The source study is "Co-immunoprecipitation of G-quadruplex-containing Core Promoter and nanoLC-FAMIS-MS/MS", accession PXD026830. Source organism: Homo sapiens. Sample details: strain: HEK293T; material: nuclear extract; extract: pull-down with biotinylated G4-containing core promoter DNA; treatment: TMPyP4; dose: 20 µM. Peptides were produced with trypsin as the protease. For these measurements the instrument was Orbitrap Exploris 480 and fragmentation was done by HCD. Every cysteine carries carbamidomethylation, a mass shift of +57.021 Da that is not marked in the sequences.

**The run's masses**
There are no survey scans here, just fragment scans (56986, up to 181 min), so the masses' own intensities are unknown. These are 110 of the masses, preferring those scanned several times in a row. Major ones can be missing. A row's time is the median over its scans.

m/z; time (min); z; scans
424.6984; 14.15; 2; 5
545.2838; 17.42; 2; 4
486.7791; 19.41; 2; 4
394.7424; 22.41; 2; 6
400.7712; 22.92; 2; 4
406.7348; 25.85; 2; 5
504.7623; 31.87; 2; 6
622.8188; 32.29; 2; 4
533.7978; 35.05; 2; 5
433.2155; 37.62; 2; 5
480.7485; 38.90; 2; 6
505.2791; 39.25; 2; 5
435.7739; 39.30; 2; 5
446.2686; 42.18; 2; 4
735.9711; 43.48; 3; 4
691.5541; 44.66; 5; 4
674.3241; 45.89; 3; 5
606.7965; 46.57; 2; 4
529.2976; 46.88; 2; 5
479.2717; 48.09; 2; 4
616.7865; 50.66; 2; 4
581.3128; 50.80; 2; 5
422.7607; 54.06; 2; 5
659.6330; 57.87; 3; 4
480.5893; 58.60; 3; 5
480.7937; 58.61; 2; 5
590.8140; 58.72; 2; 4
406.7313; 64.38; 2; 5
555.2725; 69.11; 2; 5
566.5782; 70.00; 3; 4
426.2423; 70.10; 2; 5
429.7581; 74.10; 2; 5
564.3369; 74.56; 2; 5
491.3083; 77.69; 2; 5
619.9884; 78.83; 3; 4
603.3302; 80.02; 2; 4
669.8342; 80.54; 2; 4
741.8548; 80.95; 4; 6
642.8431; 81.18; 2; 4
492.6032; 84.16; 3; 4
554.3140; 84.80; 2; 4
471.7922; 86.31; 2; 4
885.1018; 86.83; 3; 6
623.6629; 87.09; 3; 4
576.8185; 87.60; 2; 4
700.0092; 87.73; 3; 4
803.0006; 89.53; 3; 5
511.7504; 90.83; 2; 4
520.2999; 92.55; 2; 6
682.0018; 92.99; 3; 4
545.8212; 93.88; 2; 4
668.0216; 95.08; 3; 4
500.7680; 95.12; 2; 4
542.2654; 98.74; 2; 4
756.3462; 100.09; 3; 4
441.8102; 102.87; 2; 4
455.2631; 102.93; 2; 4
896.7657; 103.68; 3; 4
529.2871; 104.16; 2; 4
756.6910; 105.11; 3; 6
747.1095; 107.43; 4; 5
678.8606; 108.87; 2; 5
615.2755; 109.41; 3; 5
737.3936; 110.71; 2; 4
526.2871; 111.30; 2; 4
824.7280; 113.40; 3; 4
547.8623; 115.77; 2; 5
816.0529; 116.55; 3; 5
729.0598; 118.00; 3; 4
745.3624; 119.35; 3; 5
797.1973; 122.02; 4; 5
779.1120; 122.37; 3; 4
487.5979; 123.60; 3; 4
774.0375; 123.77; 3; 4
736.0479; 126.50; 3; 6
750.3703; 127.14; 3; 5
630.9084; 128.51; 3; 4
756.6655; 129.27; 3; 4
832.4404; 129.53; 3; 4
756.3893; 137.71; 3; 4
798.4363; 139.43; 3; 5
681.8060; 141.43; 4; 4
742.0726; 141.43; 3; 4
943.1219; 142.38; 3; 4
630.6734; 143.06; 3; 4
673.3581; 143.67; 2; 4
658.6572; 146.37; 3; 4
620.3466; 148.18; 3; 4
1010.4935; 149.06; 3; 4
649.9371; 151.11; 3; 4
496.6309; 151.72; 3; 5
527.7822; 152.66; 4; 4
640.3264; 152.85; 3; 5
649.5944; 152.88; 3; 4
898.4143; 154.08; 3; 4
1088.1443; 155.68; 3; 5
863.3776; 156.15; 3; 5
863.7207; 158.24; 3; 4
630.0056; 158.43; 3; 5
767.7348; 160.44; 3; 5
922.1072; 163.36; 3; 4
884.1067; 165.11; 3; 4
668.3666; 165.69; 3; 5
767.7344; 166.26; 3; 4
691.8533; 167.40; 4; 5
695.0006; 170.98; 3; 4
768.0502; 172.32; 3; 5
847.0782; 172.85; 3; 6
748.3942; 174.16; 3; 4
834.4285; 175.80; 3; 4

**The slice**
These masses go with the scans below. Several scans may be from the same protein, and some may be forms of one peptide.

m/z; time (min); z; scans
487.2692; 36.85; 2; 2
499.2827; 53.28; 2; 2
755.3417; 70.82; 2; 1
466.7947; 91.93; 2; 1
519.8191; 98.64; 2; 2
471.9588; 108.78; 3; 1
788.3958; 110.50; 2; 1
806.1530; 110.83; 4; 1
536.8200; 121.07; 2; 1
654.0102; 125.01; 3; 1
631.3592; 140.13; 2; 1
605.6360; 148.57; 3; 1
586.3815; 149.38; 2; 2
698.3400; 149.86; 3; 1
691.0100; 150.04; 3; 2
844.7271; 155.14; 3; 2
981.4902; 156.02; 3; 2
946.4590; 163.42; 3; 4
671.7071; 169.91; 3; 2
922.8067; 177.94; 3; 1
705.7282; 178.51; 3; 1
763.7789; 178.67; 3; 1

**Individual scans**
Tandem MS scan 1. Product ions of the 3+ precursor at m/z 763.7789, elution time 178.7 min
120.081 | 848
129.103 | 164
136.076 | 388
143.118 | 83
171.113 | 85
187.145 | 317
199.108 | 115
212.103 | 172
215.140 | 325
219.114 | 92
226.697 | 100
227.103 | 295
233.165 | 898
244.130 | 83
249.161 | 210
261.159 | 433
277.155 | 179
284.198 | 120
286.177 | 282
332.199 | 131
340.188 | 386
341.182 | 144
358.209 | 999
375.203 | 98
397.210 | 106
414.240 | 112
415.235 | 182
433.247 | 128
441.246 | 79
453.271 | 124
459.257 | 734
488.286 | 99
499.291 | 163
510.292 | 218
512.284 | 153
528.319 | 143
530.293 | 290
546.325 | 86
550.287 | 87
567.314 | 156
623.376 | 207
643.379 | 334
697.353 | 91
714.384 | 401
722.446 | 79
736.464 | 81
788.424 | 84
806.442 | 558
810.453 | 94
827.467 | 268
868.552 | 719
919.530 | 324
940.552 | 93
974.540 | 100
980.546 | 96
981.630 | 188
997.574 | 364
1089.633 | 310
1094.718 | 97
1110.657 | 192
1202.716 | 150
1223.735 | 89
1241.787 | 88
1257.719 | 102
Ions assigned: y(4) = 459.257, y(5) +A = 530.293, y(6) +I = 643.379, y(7) +Y = 806.442, y(8) +L = 919.530, y(10) +GI = 1089.633, y(11) +L = 1202.716, b(2) +FI = 261.159, b(3) +P = 358.209, b(7) = 827.467, b(8) +F = 974.540, b(11) +LLG = 1257.719, y(1)-18 = 129.103, y(2)-17 = 244.130, y(3)-17 = 341.182, y(4)-18 = 441.246, y(5)-18 = 512.284, y(7)-18 = 788.424, a(2) = 233.165, internal LG-28 = 143.118, internal LG = 171.113, internal TP = 199.108, internal PN = 212.103, internal PE = 227.103, internal LY-28 = 249.161, internal LY = 277.155, internal LLG = 284.198, internal IAT = 286.177, internal IPE = 340.188, internal INF = 375.203, internal IPEL = 453.271, internal LINF = 488.286, internal PELIN = 567.314, internal PELINF = 714.384, immonium F = 120.081, immonium Y = 136.076
Best candidate: FIPELINFLLGILYIATPNK (confidence 90%) or FIPELNIFLLGILYIATPNK (confidence 5%)
The peaks leave doubt about the order of one residue pair.

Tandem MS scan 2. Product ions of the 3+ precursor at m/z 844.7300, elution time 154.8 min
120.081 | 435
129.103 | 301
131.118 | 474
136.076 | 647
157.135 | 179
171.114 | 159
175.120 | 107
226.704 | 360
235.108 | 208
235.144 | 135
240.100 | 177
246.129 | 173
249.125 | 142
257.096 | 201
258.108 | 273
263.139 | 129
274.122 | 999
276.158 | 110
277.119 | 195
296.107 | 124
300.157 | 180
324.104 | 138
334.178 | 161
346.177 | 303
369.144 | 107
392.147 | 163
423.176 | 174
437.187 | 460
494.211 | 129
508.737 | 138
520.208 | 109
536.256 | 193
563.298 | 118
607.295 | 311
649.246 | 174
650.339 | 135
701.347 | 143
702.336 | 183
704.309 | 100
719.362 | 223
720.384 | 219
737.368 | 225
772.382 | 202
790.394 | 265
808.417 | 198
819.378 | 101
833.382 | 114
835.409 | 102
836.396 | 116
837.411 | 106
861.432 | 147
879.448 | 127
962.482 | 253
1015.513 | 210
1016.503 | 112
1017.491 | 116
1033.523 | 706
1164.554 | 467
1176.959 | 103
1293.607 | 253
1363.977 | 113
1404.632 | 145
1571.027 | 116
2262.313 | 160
Ions assigned: none made
Best candidate: unidentified

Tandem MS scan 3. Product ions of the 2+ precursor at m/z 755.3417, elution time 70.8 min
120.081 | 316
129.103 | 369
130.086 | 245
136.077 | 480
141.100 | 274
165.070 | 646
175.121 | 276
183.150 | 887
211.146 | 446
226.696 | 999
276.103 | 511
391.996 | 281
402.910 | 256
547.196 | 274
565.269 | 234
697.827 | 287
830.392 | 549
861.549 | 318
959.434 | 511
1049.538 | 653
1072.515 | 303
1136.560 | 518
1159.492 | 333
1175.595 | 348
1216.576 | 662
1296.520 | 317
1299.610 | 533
Ions assigned: none made
Best candidate: no reliable match

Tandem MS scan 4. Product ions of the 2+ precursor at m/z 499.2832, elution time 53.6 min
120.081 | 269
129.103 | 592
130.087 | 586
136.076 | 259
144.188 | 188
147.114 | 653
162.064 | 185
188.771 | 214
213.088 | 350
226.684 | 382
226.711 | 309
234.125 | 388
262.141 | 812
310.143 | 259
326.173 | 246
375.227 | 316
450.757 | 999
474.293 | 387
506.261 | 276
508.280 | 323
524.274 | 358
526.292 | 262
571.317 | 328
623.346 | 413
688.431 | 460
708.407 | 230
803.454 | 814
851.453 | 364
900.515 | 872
Ions assigned: y(1) +K = 147.114, y(2) +D = 262.141, y(3) +I = 375.227, y(4) +V = 474.293, y(6) +LT = 688.431, y(7) +D = 803.454, y(8) +P = 900.515, y(8)^2+ = 450.757, b(3) +PPD = 310.143, b(5) +LT = 524.274, b(6) +V = 623.346, b(8) +ID = 851.453, y(1)-18 = 129.103, y(1)-17 = 130.087, b(5)-18 = 506.261, internal PD = 213.088, internal PDL = 326.173, internal PDLTV = 526.292
Best candidate: PPDLTVIDK (confidence 99%)

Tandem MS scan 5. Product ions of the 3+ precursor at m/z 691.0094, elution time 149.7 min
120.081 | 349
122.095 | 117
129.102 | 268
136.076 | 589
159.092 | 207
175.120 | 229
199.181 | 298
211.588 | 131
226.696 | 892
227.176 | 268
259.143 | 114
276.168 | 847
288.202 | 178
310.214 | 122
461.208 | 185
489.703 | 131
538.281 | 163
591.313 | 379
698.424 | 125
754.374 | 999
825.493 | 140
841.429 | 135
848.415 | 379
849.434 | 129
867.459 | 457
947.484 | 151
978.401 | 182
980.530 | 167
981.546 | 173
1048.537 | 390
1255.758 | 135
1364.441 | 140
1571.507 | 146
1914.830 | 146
Ions assigned: y(1) +R = 175.120, y(2) +T = 276.168, y(5) +SLD = 591.313, y(6) +Y = 754.374, y(7) +I = 867.459, y(8) +L = 980.530, b(9) = 978.401, y(2)-17 = 259.143, y(17)-17^2+ = 947.484, internal LL-28 = 199.181, internal LL = 227.176, immonium Y = 136.076, immonium W = 159.092
Best candidate: CWAATTTEGLLIYSLDTR (confidence 90%)

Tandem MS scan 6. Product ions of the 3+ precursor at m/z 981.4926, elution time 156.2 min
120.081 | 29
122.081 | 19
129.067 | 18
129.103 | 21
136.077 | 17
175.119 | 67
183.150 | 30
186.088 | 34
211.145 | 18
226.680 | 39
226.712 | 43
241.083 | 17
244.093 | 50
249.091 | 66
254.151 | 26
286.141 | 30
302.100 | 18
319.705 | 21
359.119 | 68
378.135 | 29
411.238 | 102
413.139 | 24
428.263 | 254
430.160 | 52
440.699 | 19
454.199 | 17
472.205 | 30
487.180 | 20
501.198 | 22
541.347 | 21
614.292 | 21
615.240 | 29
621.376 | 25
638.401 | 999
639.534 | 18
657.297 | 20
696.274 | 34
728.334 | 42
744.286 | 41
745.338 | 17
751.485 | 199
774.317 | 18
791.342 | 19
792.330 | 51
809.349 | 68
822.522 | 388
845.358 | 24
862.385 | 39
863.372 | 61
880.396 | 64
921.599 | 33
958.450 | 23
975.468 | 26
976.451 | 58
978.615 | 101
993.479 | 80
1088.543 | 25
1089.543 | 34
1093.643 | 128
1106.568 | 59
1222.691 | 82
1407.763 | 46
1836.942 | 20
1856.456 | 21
Ions assigned: y(1) +R = 175.119, y(4) +PGV = 428.263, y(5) +L = 541.347, y(6) +P = 638.401, y(6)^2+ = 319.705, y(7) +I = 751.485, y(8) +A = 822.522, y(9) +V = 921.599, y(10) +G = 978.615, y(11) +D = 1093.643, y(12) +E = 1222.691, y(14) +GQ = 1407.763, y(18) = 1836.942, b(2) +M[Oxidation]T = 249.091, b(3) +E = 378.135, b(6) +FGN = 696.274, b(7) +L = 809.349, b(8) +A = 880.396, b(9) +L = 993.479, b(10) +I = 1106.568, y(4)-17 = 411.238, y(6)-17 = 621.376, b(7)-18 = 791.342, b(7)-17 = 792.330, b(8)-18 = 862.385, b(8)-17 = 863.372, b(9)-18 = 975.468, b(9)-17 = 976.451, b(10)-18 = 1088.543, b(10)-17 = 1089.543, internal AG = 129.067, internal IP-28 = 183.150, internal GQ = 186.088, internal IP = 211.145, internal DQ = 244.093, internal PGV = 254.151, internal EDG = 302.100, internal DQD = 359.119, internal DQDA = 430.160, internal IDQD = 472.205, immonium F = 120.081
Best candidate: M[Oxidation]TEFGNLALIDQDAGQEDGVAIPLPGVR (confidence 99%)

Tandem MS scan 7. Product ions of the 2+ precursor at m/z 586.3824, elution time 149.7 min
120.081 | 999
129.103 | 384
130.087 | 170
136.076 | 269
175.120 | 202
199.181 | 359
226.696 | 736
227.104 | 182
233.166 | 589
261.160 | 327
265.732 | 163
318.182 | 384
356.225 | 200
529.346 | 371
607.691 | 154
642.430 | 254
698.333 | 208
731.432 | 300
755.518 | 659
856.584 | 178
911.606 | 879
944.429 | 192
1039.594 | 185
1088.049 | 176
Ions assigned: y(1) +R = 175.120, y(5) = 529.346, y(6) +L = 642.430, y(7) +L = 755.518, y(9) +GV = 911.606, b(2) +FL = 261.160, b(3) +G = 318.182, a(2) = 233.166, immonium F = 120.081
Best candidate: FLGVLLGIAIR (confidence 99%)

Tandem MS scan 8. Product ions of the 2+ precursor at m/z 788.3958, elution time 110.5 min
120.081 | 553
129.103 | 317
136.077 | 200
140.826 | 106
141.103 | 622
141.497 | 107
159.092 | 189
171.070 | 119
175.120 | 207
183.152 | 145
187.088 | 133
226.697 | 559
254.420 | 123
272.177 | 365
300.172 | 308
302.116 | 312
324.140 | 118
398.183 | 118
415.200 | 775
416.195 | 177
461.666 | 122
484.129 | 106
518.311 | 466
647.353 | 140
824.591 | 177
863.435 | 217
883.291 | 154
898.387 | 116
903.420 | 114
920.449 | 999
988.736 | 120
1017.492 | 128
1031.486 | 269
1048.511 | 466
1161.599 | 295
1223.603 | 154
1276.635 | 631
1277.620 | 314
Ions assigned: y(1) +R = 175.120, y(4) +PVF = 518.311, y(5) +E = 647.353, y(7) +SE = 863.435, y(8) +G = 920.449, y(9) +Q = 1048.511, y(10) +L = 1161.599, y(11) +D = 1276.635, b(2) +IW = 300.172, b(3) +D = 415.200, y(8)-17 = 903.420, y(9)-17 = 1031.486, a(2) = 272.177, internal WD = 302.116, immonium F = 120.081, immonium W = 159.092
Best candidate: IWDLQGSEEPVFR (confidence 99%)

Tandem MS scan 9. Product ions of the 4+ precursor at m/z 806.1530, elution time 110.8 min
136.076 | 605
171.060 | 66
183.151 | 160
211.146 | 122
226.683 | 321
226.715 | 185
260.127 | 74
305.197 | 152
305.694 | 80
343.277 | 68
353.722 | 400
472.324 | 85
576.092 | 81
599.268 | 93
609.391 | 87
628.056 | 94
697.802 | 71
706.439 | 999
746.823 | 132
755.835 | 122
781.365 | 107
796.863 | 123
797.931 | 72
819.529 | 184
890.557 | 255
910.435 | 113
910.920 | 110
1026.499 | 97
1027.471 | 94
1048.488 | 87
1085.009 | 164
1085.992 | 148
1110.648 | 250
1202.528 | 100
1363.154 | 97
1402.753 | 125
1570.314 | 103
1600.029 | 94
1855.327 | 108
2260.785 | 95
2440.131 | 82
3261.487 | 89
Ions assigned: y(4) = 472.324, y(5) +H = 609.391, y(5)^2+ = 305.197, y(6) +P = 706.439, y(6)^2+ = 353.722, y(7) +L = 819.529, y(8) +A = 890.557, y(10) +GY = 1110.648, y(12) +YE = 1402.753, b(3) +TTG = 260.127, b(15)^2+ = 755.835, b(18)^2+ +VPI = 910.435, b(21)^2+ +YEG = 1085.009, y(14)-18^2+ = 797.931, b(15)-18^2+ = 746.823, internal PI-28 = 183.151, internal PI = 211.146, immonium Y = 136.076
Best candidate: TTGIVM[Oxidation]DSGDGVTHTVPIYEGYALPHAILR with a sodium ion in place of a proton (+21.982 Da) (unlocalised) (confidence 40%) or another sequence or form (confidence 60%)

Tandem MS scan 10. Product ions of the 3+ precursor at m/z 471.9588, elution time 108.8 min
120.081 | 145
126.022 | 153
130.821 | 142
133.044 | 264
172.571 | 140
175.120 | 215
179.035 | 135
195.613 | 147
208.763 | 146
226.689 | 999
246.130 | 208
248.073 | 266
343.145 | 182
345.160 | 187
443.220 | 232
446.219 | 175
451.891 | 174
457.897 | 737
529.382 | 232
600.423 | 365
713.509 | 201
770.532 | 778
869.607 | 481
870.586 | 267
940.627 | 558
Ions assigned: y(1) +R = 175.120, y(4) +LLK = 529.382, y(5) +A = 600.423, y(6) +L = 713.509, y(7) +G = 770.532, y(8) +V = 869.607, y(9) +A = 940.627, b(3)-18 = 343.145, internal SC = 248.073, internal CLA = 345.160, immonium C(cam) = 133.044
Best candidate: LSCLAVGLALLKR (confidence 99%)

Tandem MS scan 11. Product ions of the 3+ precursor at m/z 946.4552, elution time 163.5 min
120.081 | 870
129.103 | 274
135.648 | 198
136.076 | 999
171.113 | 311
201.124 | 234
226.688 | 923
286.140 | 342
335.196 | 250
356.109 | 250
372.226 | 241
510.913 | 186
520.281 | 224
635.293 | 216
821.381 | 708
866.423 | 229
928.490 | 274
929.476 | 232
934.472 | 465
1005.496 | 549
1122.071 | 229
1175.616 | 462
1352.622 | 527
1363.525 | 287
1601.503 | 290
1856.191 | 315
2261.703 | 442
Ions assigned: y(3) +TSK = 335.196, y(5) +NA = 520.281, y(6) +D = 635.293, y(7) +W = 821.381, y(8) +I = 934.472, y(9) +A = 1005.496, y(11) +GL = 1175.616, b(7) = 866.423, b(11) = 1352.622, y(1)-18 = 129.103, internal GL = 171.113, immonium F = 120.081, immonium Y = 136.076
Best candidate: VCEHLNLLEEDYFGLAIWDNATSK (confidence 90%)

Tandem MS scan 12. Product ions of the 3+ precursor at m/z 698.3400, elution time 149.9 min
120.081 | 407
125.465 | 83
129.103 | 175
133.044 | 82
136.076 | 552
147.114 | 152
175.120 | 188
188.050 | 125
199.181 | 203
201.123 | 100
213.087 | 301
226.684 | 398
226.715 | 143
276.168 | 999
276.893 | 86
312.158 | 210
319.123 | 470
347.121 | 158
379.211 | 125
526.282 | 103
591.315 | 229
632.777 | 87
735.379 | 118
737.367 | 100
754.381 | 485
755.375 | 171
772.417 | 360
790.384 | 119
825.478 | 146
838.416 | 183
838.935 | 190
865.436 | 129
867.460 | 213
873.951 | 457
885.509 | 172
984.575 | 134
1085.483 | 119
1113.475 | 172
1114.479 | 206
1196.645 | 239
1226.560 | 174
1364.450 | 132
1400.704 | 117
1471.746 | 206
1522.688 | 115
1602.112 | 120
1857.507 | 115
Ions assigned: y(1) +R = 175.120, y(2) +T = 276.168, y(5) +SLD = 591.315, y(6) +Y = 754.381, y(7) +I = 867.460, y(16)^2+ = 873.951, b(2) +CW = 347.121, b(10) = 1113.475, b(11) +L = 1226.560, y(16)-17^2+ = 865.436, a(1) = 133.044, a(2) = 319.123, a(10) = 1085.483, internal SL = 201.123, immonium Y = 136.076, b(10) M+1 = 1114.479
Best candidate: CWAATTTEGLLIYSLDTR, carrying a sodium ion in place of a proton (+21.982 Da) at an undetermined site (confidence 40%) or another sequence or form (confidence 60%)

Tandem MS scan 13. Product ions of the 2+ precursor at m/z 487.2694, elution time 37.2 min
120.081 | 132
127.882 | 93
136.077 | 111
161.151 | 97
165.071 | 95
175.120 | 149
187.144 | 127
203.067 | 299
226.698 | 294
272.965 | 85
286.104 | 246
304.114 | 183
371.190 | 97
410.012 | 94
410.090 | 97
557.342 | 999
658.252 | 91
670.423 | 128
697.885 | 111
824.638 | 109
Ions assigned: y(1) +R = 175.120, y(5) = 557.342, y(6) +L = 670.423, b(2) +SD = 203.067, b(3) +T = 304.114, b(3)-18 = 286.104
Best candidate: SDTLPLATR (confidence 99%)

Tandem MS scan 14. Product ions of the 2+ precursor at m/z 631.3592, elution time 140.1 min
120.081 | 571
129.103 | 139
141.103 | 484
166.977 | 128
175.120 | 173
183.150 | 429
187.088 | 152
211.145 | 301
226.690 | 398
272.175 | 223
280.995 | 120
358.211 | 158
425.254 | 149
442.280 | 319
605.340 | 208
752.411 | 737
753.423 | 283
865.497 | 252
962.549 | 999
Ions assigned: y(1) +R = 175.120, y(4) +PGI = 442.280, y(5) +Y = 605.340, y(6) +F = 752.411, y(7) +L = 865.497, y(8) +P = 962.549, y(4)-17 = 425.254, a(2) = 272.175, internal PL-28 = 183.150, internal PL = 211.145, internal PLF = 358.211, immonium F = 120.081
Best candidate: LWPLFYPGIR (confidence 99%)

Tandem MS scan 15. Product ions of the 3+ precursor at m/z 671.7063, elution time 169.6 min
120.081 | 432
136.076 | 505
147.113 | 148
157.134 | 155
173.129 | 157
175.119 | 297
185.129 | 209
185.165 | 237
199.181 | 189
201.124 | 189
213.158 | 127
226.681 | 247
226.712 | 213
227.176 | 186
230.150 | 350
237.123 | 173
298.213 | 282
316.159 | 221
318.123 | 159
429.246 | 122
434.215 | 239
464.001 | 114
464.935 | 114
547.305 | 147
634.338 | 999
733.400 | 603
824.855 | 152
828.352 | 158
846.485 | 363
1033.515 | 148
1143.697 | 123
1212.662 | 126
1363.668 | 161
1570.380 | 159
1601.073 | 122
Ions assigned: y(1) +R = 175.119, y(3) +VC = 434.215, y(4) +L = 547.305, y(5) +S = 634.338, y(6) +V = 733.400, y(7) +L = 846.485, b(2) +LA = 185.129, b(3) +I = 298.213, y(2)-17 = 318.123, a(2) = 157.134, internal SL-28 = 173.129, internal IV-28 = 185.165, internal II-28 = 199.181, internal SL = 201.124, internal IV = 213.158, internal II = 227.176
Best candidate: LAIIVDEGGDALLVSLVCR (confidence 90%)

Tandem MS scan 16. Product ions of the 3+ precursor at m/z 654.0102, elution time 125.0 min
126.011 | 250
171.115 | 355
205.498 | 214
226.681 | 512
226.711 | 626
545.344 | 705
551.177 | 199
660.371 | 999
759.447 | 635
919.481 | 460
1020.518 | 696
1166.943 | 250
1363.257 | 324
Ions assigned: y(5) = 545.344, y(6) +D = 660.371, y(7) +V = 759.447, y(8) +C = 919.481, y(9) +T = 1020.518, b(2) +GL = 171.115
Best candidate: GLAQADGTLITCVDSGILR (confidence 90%)

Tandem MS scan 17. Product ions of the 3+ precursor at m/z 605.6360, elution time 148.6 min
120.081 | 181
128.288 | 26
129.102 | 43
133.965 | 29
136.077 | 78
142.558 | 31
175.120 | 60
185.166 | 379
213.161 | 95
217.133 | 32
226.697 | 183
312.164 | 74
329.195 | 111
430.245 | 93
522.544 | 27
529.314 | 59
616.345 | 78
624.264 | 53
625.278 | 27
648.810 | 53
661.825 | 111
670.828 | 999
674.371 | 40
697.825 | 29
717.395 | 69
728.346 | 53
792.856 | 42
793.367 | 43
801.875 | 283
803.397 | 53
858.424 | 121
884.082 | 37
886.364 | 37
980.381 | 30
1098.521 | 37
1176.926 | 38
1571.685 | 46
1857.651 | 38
Ions assigned: y(1) +R = 175.120, y(3) +PG = 329.195, y(4) +T = 430.245, y(5) +V = 529.314, y(6) +S = 616.345, y(7) +T = 717.395, y(12)^2+ = 670.828, y(13)^2+ +D = 728.346, y(14)^2+ +F = 801.875, y(15)^2+ +L = 858.424, b(2) +VL = 213.161, b(9) = 1098.521, y(12)-18^2+ = 661.825, y(14)-17^2+ = 793.367, a(2) = 185.166, immonium F = 120.081
Best candidate: VLFDPFELDTSVTPGR and a sodium ion in place of a proton (+21.982 Da), position not fixed by the fragments (confidence 90%)

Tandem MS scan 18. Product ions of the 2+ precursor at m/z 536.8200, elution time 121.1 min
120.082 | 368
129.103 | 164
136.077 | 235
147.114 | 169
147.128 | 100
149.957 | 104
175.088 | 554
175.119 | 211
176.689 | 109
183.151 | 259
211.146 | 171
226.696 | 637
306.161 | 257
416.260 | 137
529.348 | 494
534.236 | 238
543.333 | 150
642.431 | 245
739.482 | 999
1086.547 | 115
Ions assigned: y(1) +R = 175.119, y(3) +QI = 416.260, y(4) +I = 529.348, y(5) +I = 642.431, y(6) +P = 739.482, a(2) = 306.161, internal PI-28 = 183.151, internal PI = 211.146, immonium F = 120.082
Best candidate: FWPIIQIR (confidence 95%)

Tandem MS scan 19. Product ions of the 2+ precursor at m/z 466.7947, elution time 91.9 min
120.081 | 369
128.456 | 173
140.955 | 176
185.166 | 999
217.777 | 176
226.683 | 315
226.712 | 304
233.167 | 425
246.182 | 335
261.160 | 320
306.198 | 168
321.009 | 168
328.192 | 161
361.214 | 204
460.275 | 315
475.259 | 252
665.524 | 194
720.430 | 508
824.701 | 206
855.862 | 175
Ions assigned: y(2) +VK = 246.182, y(3) +D = 361.214, y(4) +V = 460.275, y(6) +FI = 720.430, a(2) = 185.166, internal FI-28 = 233.167, internal FI = 261.160, internal FIVD = 475.259, immonium F = 120.081
Best candidate: LVFIVDVK (confidence 98%)

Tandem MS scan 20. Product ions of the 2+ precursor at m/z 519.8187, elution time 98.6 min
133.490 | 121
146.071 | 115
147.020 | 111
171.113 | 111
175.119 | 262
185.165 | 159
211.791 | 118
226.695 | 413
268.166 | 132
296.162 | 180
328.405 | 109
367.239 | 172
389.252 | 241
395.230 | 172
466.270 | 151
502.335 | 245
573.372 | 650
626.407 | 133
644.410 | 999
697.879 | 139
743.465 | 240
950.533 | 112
Ions assigned: y(1) +R = 175.119, y(4) +TLL = 502.335, y(5) +A = 573.372, y(7) +AV = 743.465, b(3) +[Gln->pyro-Glu]-QLA = 296.162, b(5) +AV = 466.270, a(3) = 268.166
Best candidate: [Gln->pyro-Glu]-QLAAVATLLR (confidence 65%) or [Gln->pyro-Glu]-QLAVAATLLR (confidence 25%)
The peaks leave doubt about the order of one residue pair.

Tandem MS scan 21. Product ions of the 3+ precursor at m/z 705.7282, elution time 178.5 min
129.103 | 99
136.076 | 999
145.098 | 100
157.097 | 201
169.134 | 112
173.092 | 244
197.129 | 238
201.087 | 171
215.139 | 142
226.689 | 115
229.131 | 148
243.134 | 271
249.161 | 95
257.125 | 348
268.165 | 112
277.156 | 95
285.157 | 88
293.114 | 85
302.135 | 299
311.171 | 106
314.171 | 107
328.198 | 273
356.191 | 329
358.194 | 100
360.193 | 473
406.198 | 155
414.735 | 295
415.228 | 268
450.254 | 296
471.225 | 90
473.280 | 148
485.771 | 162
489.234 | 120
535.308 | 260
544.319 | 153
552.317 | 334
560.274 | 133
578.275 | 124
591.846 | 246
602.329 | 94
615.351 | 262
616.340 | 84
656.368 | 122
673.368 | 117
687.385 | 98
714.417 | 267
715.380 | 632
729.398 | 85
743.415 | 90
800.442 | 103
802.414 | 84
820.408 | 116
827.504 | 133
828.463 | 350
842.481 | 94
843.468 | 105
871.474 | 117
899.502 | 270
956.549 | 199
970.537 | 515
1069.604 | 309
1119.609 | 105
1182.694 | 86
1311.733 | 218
Ions assigned: none made
Best candidate: not identified

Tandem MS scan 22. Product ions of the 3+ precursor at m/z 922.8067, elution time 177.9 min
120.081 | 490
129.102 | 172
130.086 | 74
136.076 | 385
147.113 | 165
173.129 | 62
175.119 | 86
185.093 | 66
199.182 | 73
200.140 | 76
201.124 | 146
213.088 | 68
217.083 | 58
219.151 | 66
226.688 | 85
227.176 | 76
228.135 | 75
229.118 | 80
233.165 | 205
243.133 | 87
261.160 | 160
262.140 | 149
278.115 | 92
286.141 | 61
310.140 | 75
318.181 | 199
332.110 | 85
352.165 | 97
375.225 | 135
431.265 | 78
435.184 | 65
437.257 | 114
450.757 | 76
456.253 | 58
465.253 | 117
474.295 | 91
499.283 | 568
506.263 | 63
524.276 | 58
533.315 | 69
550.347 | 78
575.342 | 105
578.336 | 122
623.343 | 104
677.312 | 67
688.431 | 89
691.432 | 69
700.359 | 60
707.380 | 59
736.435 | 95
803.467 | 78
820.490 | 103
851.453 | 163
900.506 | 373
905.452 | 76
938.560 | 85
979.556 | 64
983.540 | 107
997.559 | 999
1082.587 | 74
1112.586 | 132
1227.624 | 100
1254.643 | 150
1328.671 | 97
Against scan 4, this peptide measures about 1768.85 Da heavier. Shared peaks include scan 4's y(1), y(2), y(3), y(4), y(6), y(8) and y(8)^2+.
Ions assigned: y(1) +K = 147.113, y(2) +D = 262.140, y(3) +I = 375.225, y(4) +V = 474.295, y(5) +T = 575.342, y(6) +L = 688.431, y(8) +PD = 900.506, y(8)^2+ = 450.757, y(9) +P = 997.559, y(9)^2+ = 499.283, y(10) +D = 1112.586, y(11) +D = 1227.624, y(12) +T = 1328.671, y(13)^2+ +A = 700.359, b(2) +LF = 261.160, b(3) +G = 318.181, b(4) +F = 465.253, b(5) +L = 578.336, b(8) +LEY = 983.540, b(9) +V = 1082.587, b(11) +GD = 1254.643, y(1)-18 = 129.102, y(1)-17 = 130.086, y(9)-18 = 979.556, a(2) = 233.165, a(4) = 437.257, internal TV-28 = 173.129, internal DP-28 = 185.093, internal LL-28 = 199.182, internal TV = 201.124, internal DP = 213.088, internal TD = 217.083, internal LL = 227.176, internal DL = 229.118, internal LE = 243.133, internal GDL = 286.141, internal DPP = 310.140, internal TDD = 332.110, internal FGF = 352.165, internal GFLL = 431.265, internal PPDLT = 524.276, internal PPDLTV = 623.343, immonium F = 120.081, immonium Y = 136.076
Best candidate: LFGFLLEYVGDLATDDPPDLTVIDK (confidence 99%)

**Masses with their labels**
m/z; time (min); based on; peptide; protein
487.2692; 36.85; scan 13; SDTLPLATR; PWP2
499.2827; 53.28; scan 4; PPDLTVIDK; NOP14
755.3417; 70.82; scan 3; unknown; -
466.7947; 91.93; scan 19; LVFIVDVK; RPL23A
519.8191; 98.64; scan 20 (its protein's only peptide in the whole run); [Gln->pyro-Glu]-QLAAVATLLR (uncertain); TRIM7, if the peptide is right (rests on one peptide)
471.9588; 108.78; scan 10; LSCLAVGLALLKR; NOP14
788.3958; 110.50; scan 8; IWDLQGSEEPVFR; WDR74
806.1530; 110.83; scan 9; TTGIVM[Oxidation]DSGDGVTHTVPIYEGYALPHAILR, carrying a sodium ion in place of a proton (+21.982 Da) at an undetermined site (only a guess); ACTG1 (or a close relative), if the peptide is right
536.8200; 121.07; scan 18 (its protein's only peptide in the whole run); FWPIIQIR; CUL7 (or a close relative) (rests on one peptide)
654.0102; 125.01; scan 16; GLAQADGTLITCVDSGILR; WDR74
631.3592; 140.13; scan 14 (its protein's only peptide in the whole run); LWPLFYPGIR; TRIM39 (rests on one peptide)
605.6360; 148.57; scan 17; VLFDPFELDTSVTPGR with a sodium ion in place of a proton (+21.982 Da) (unlocalised); PWP2
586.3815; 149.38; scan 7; FLGVLLGIAIR; HERC2
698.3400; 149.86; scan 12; CWAATTTEGLLIYSLDTR and a sodium ion in place of a proton (+21.982 Da), position not fixed by the fragments (only a guess); PWP2, if the peptide is right
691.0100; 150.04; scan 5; CWAATTTEGLLIYSLDTR; PWP2
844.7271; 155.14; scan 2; unknown; -
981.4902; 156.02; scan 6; M[Oxidation]TEFGNLALIDQDAGQEDGVAIPLPGVR; PWP2
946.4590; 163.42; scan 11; VCEHLNLLEEDYFGLAIWDNATSK; EPB41
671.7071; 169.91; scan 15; LAIIVDEGGDALLVSLVCR; PWP2
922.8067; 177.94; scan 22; LFGFLLEYVGDLATDDPPDLTVIDK; NOP14
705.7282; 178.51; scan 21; unknown; -
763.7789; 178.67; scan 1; FIPELINFLLGILYIATPNK; NOP14

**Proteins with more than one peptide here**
- Scans 1, 4, 10 and 22: 4 peptides of Nucleolar protein 14 (NOP14, P78316). These scans cover residues 473-497, 608-627 and 685-697 of its 857 residues.
- Scans 5, 6, 13, 15 and 17: 5 peptides of Periodic tryptophan protein 2 homolog (PWP2, Q15269). These scans cover residues 47-55, 69-87, 663-690 and 716-749 of its 919 residues. Scan 12 may belong here too.
- Scans 8 and 16: 2 peptides of WD repeat-containing protein 74 (WDR74, Q6RFH5). These scans cover residues 92-110 and 157-169 of its 385 residues.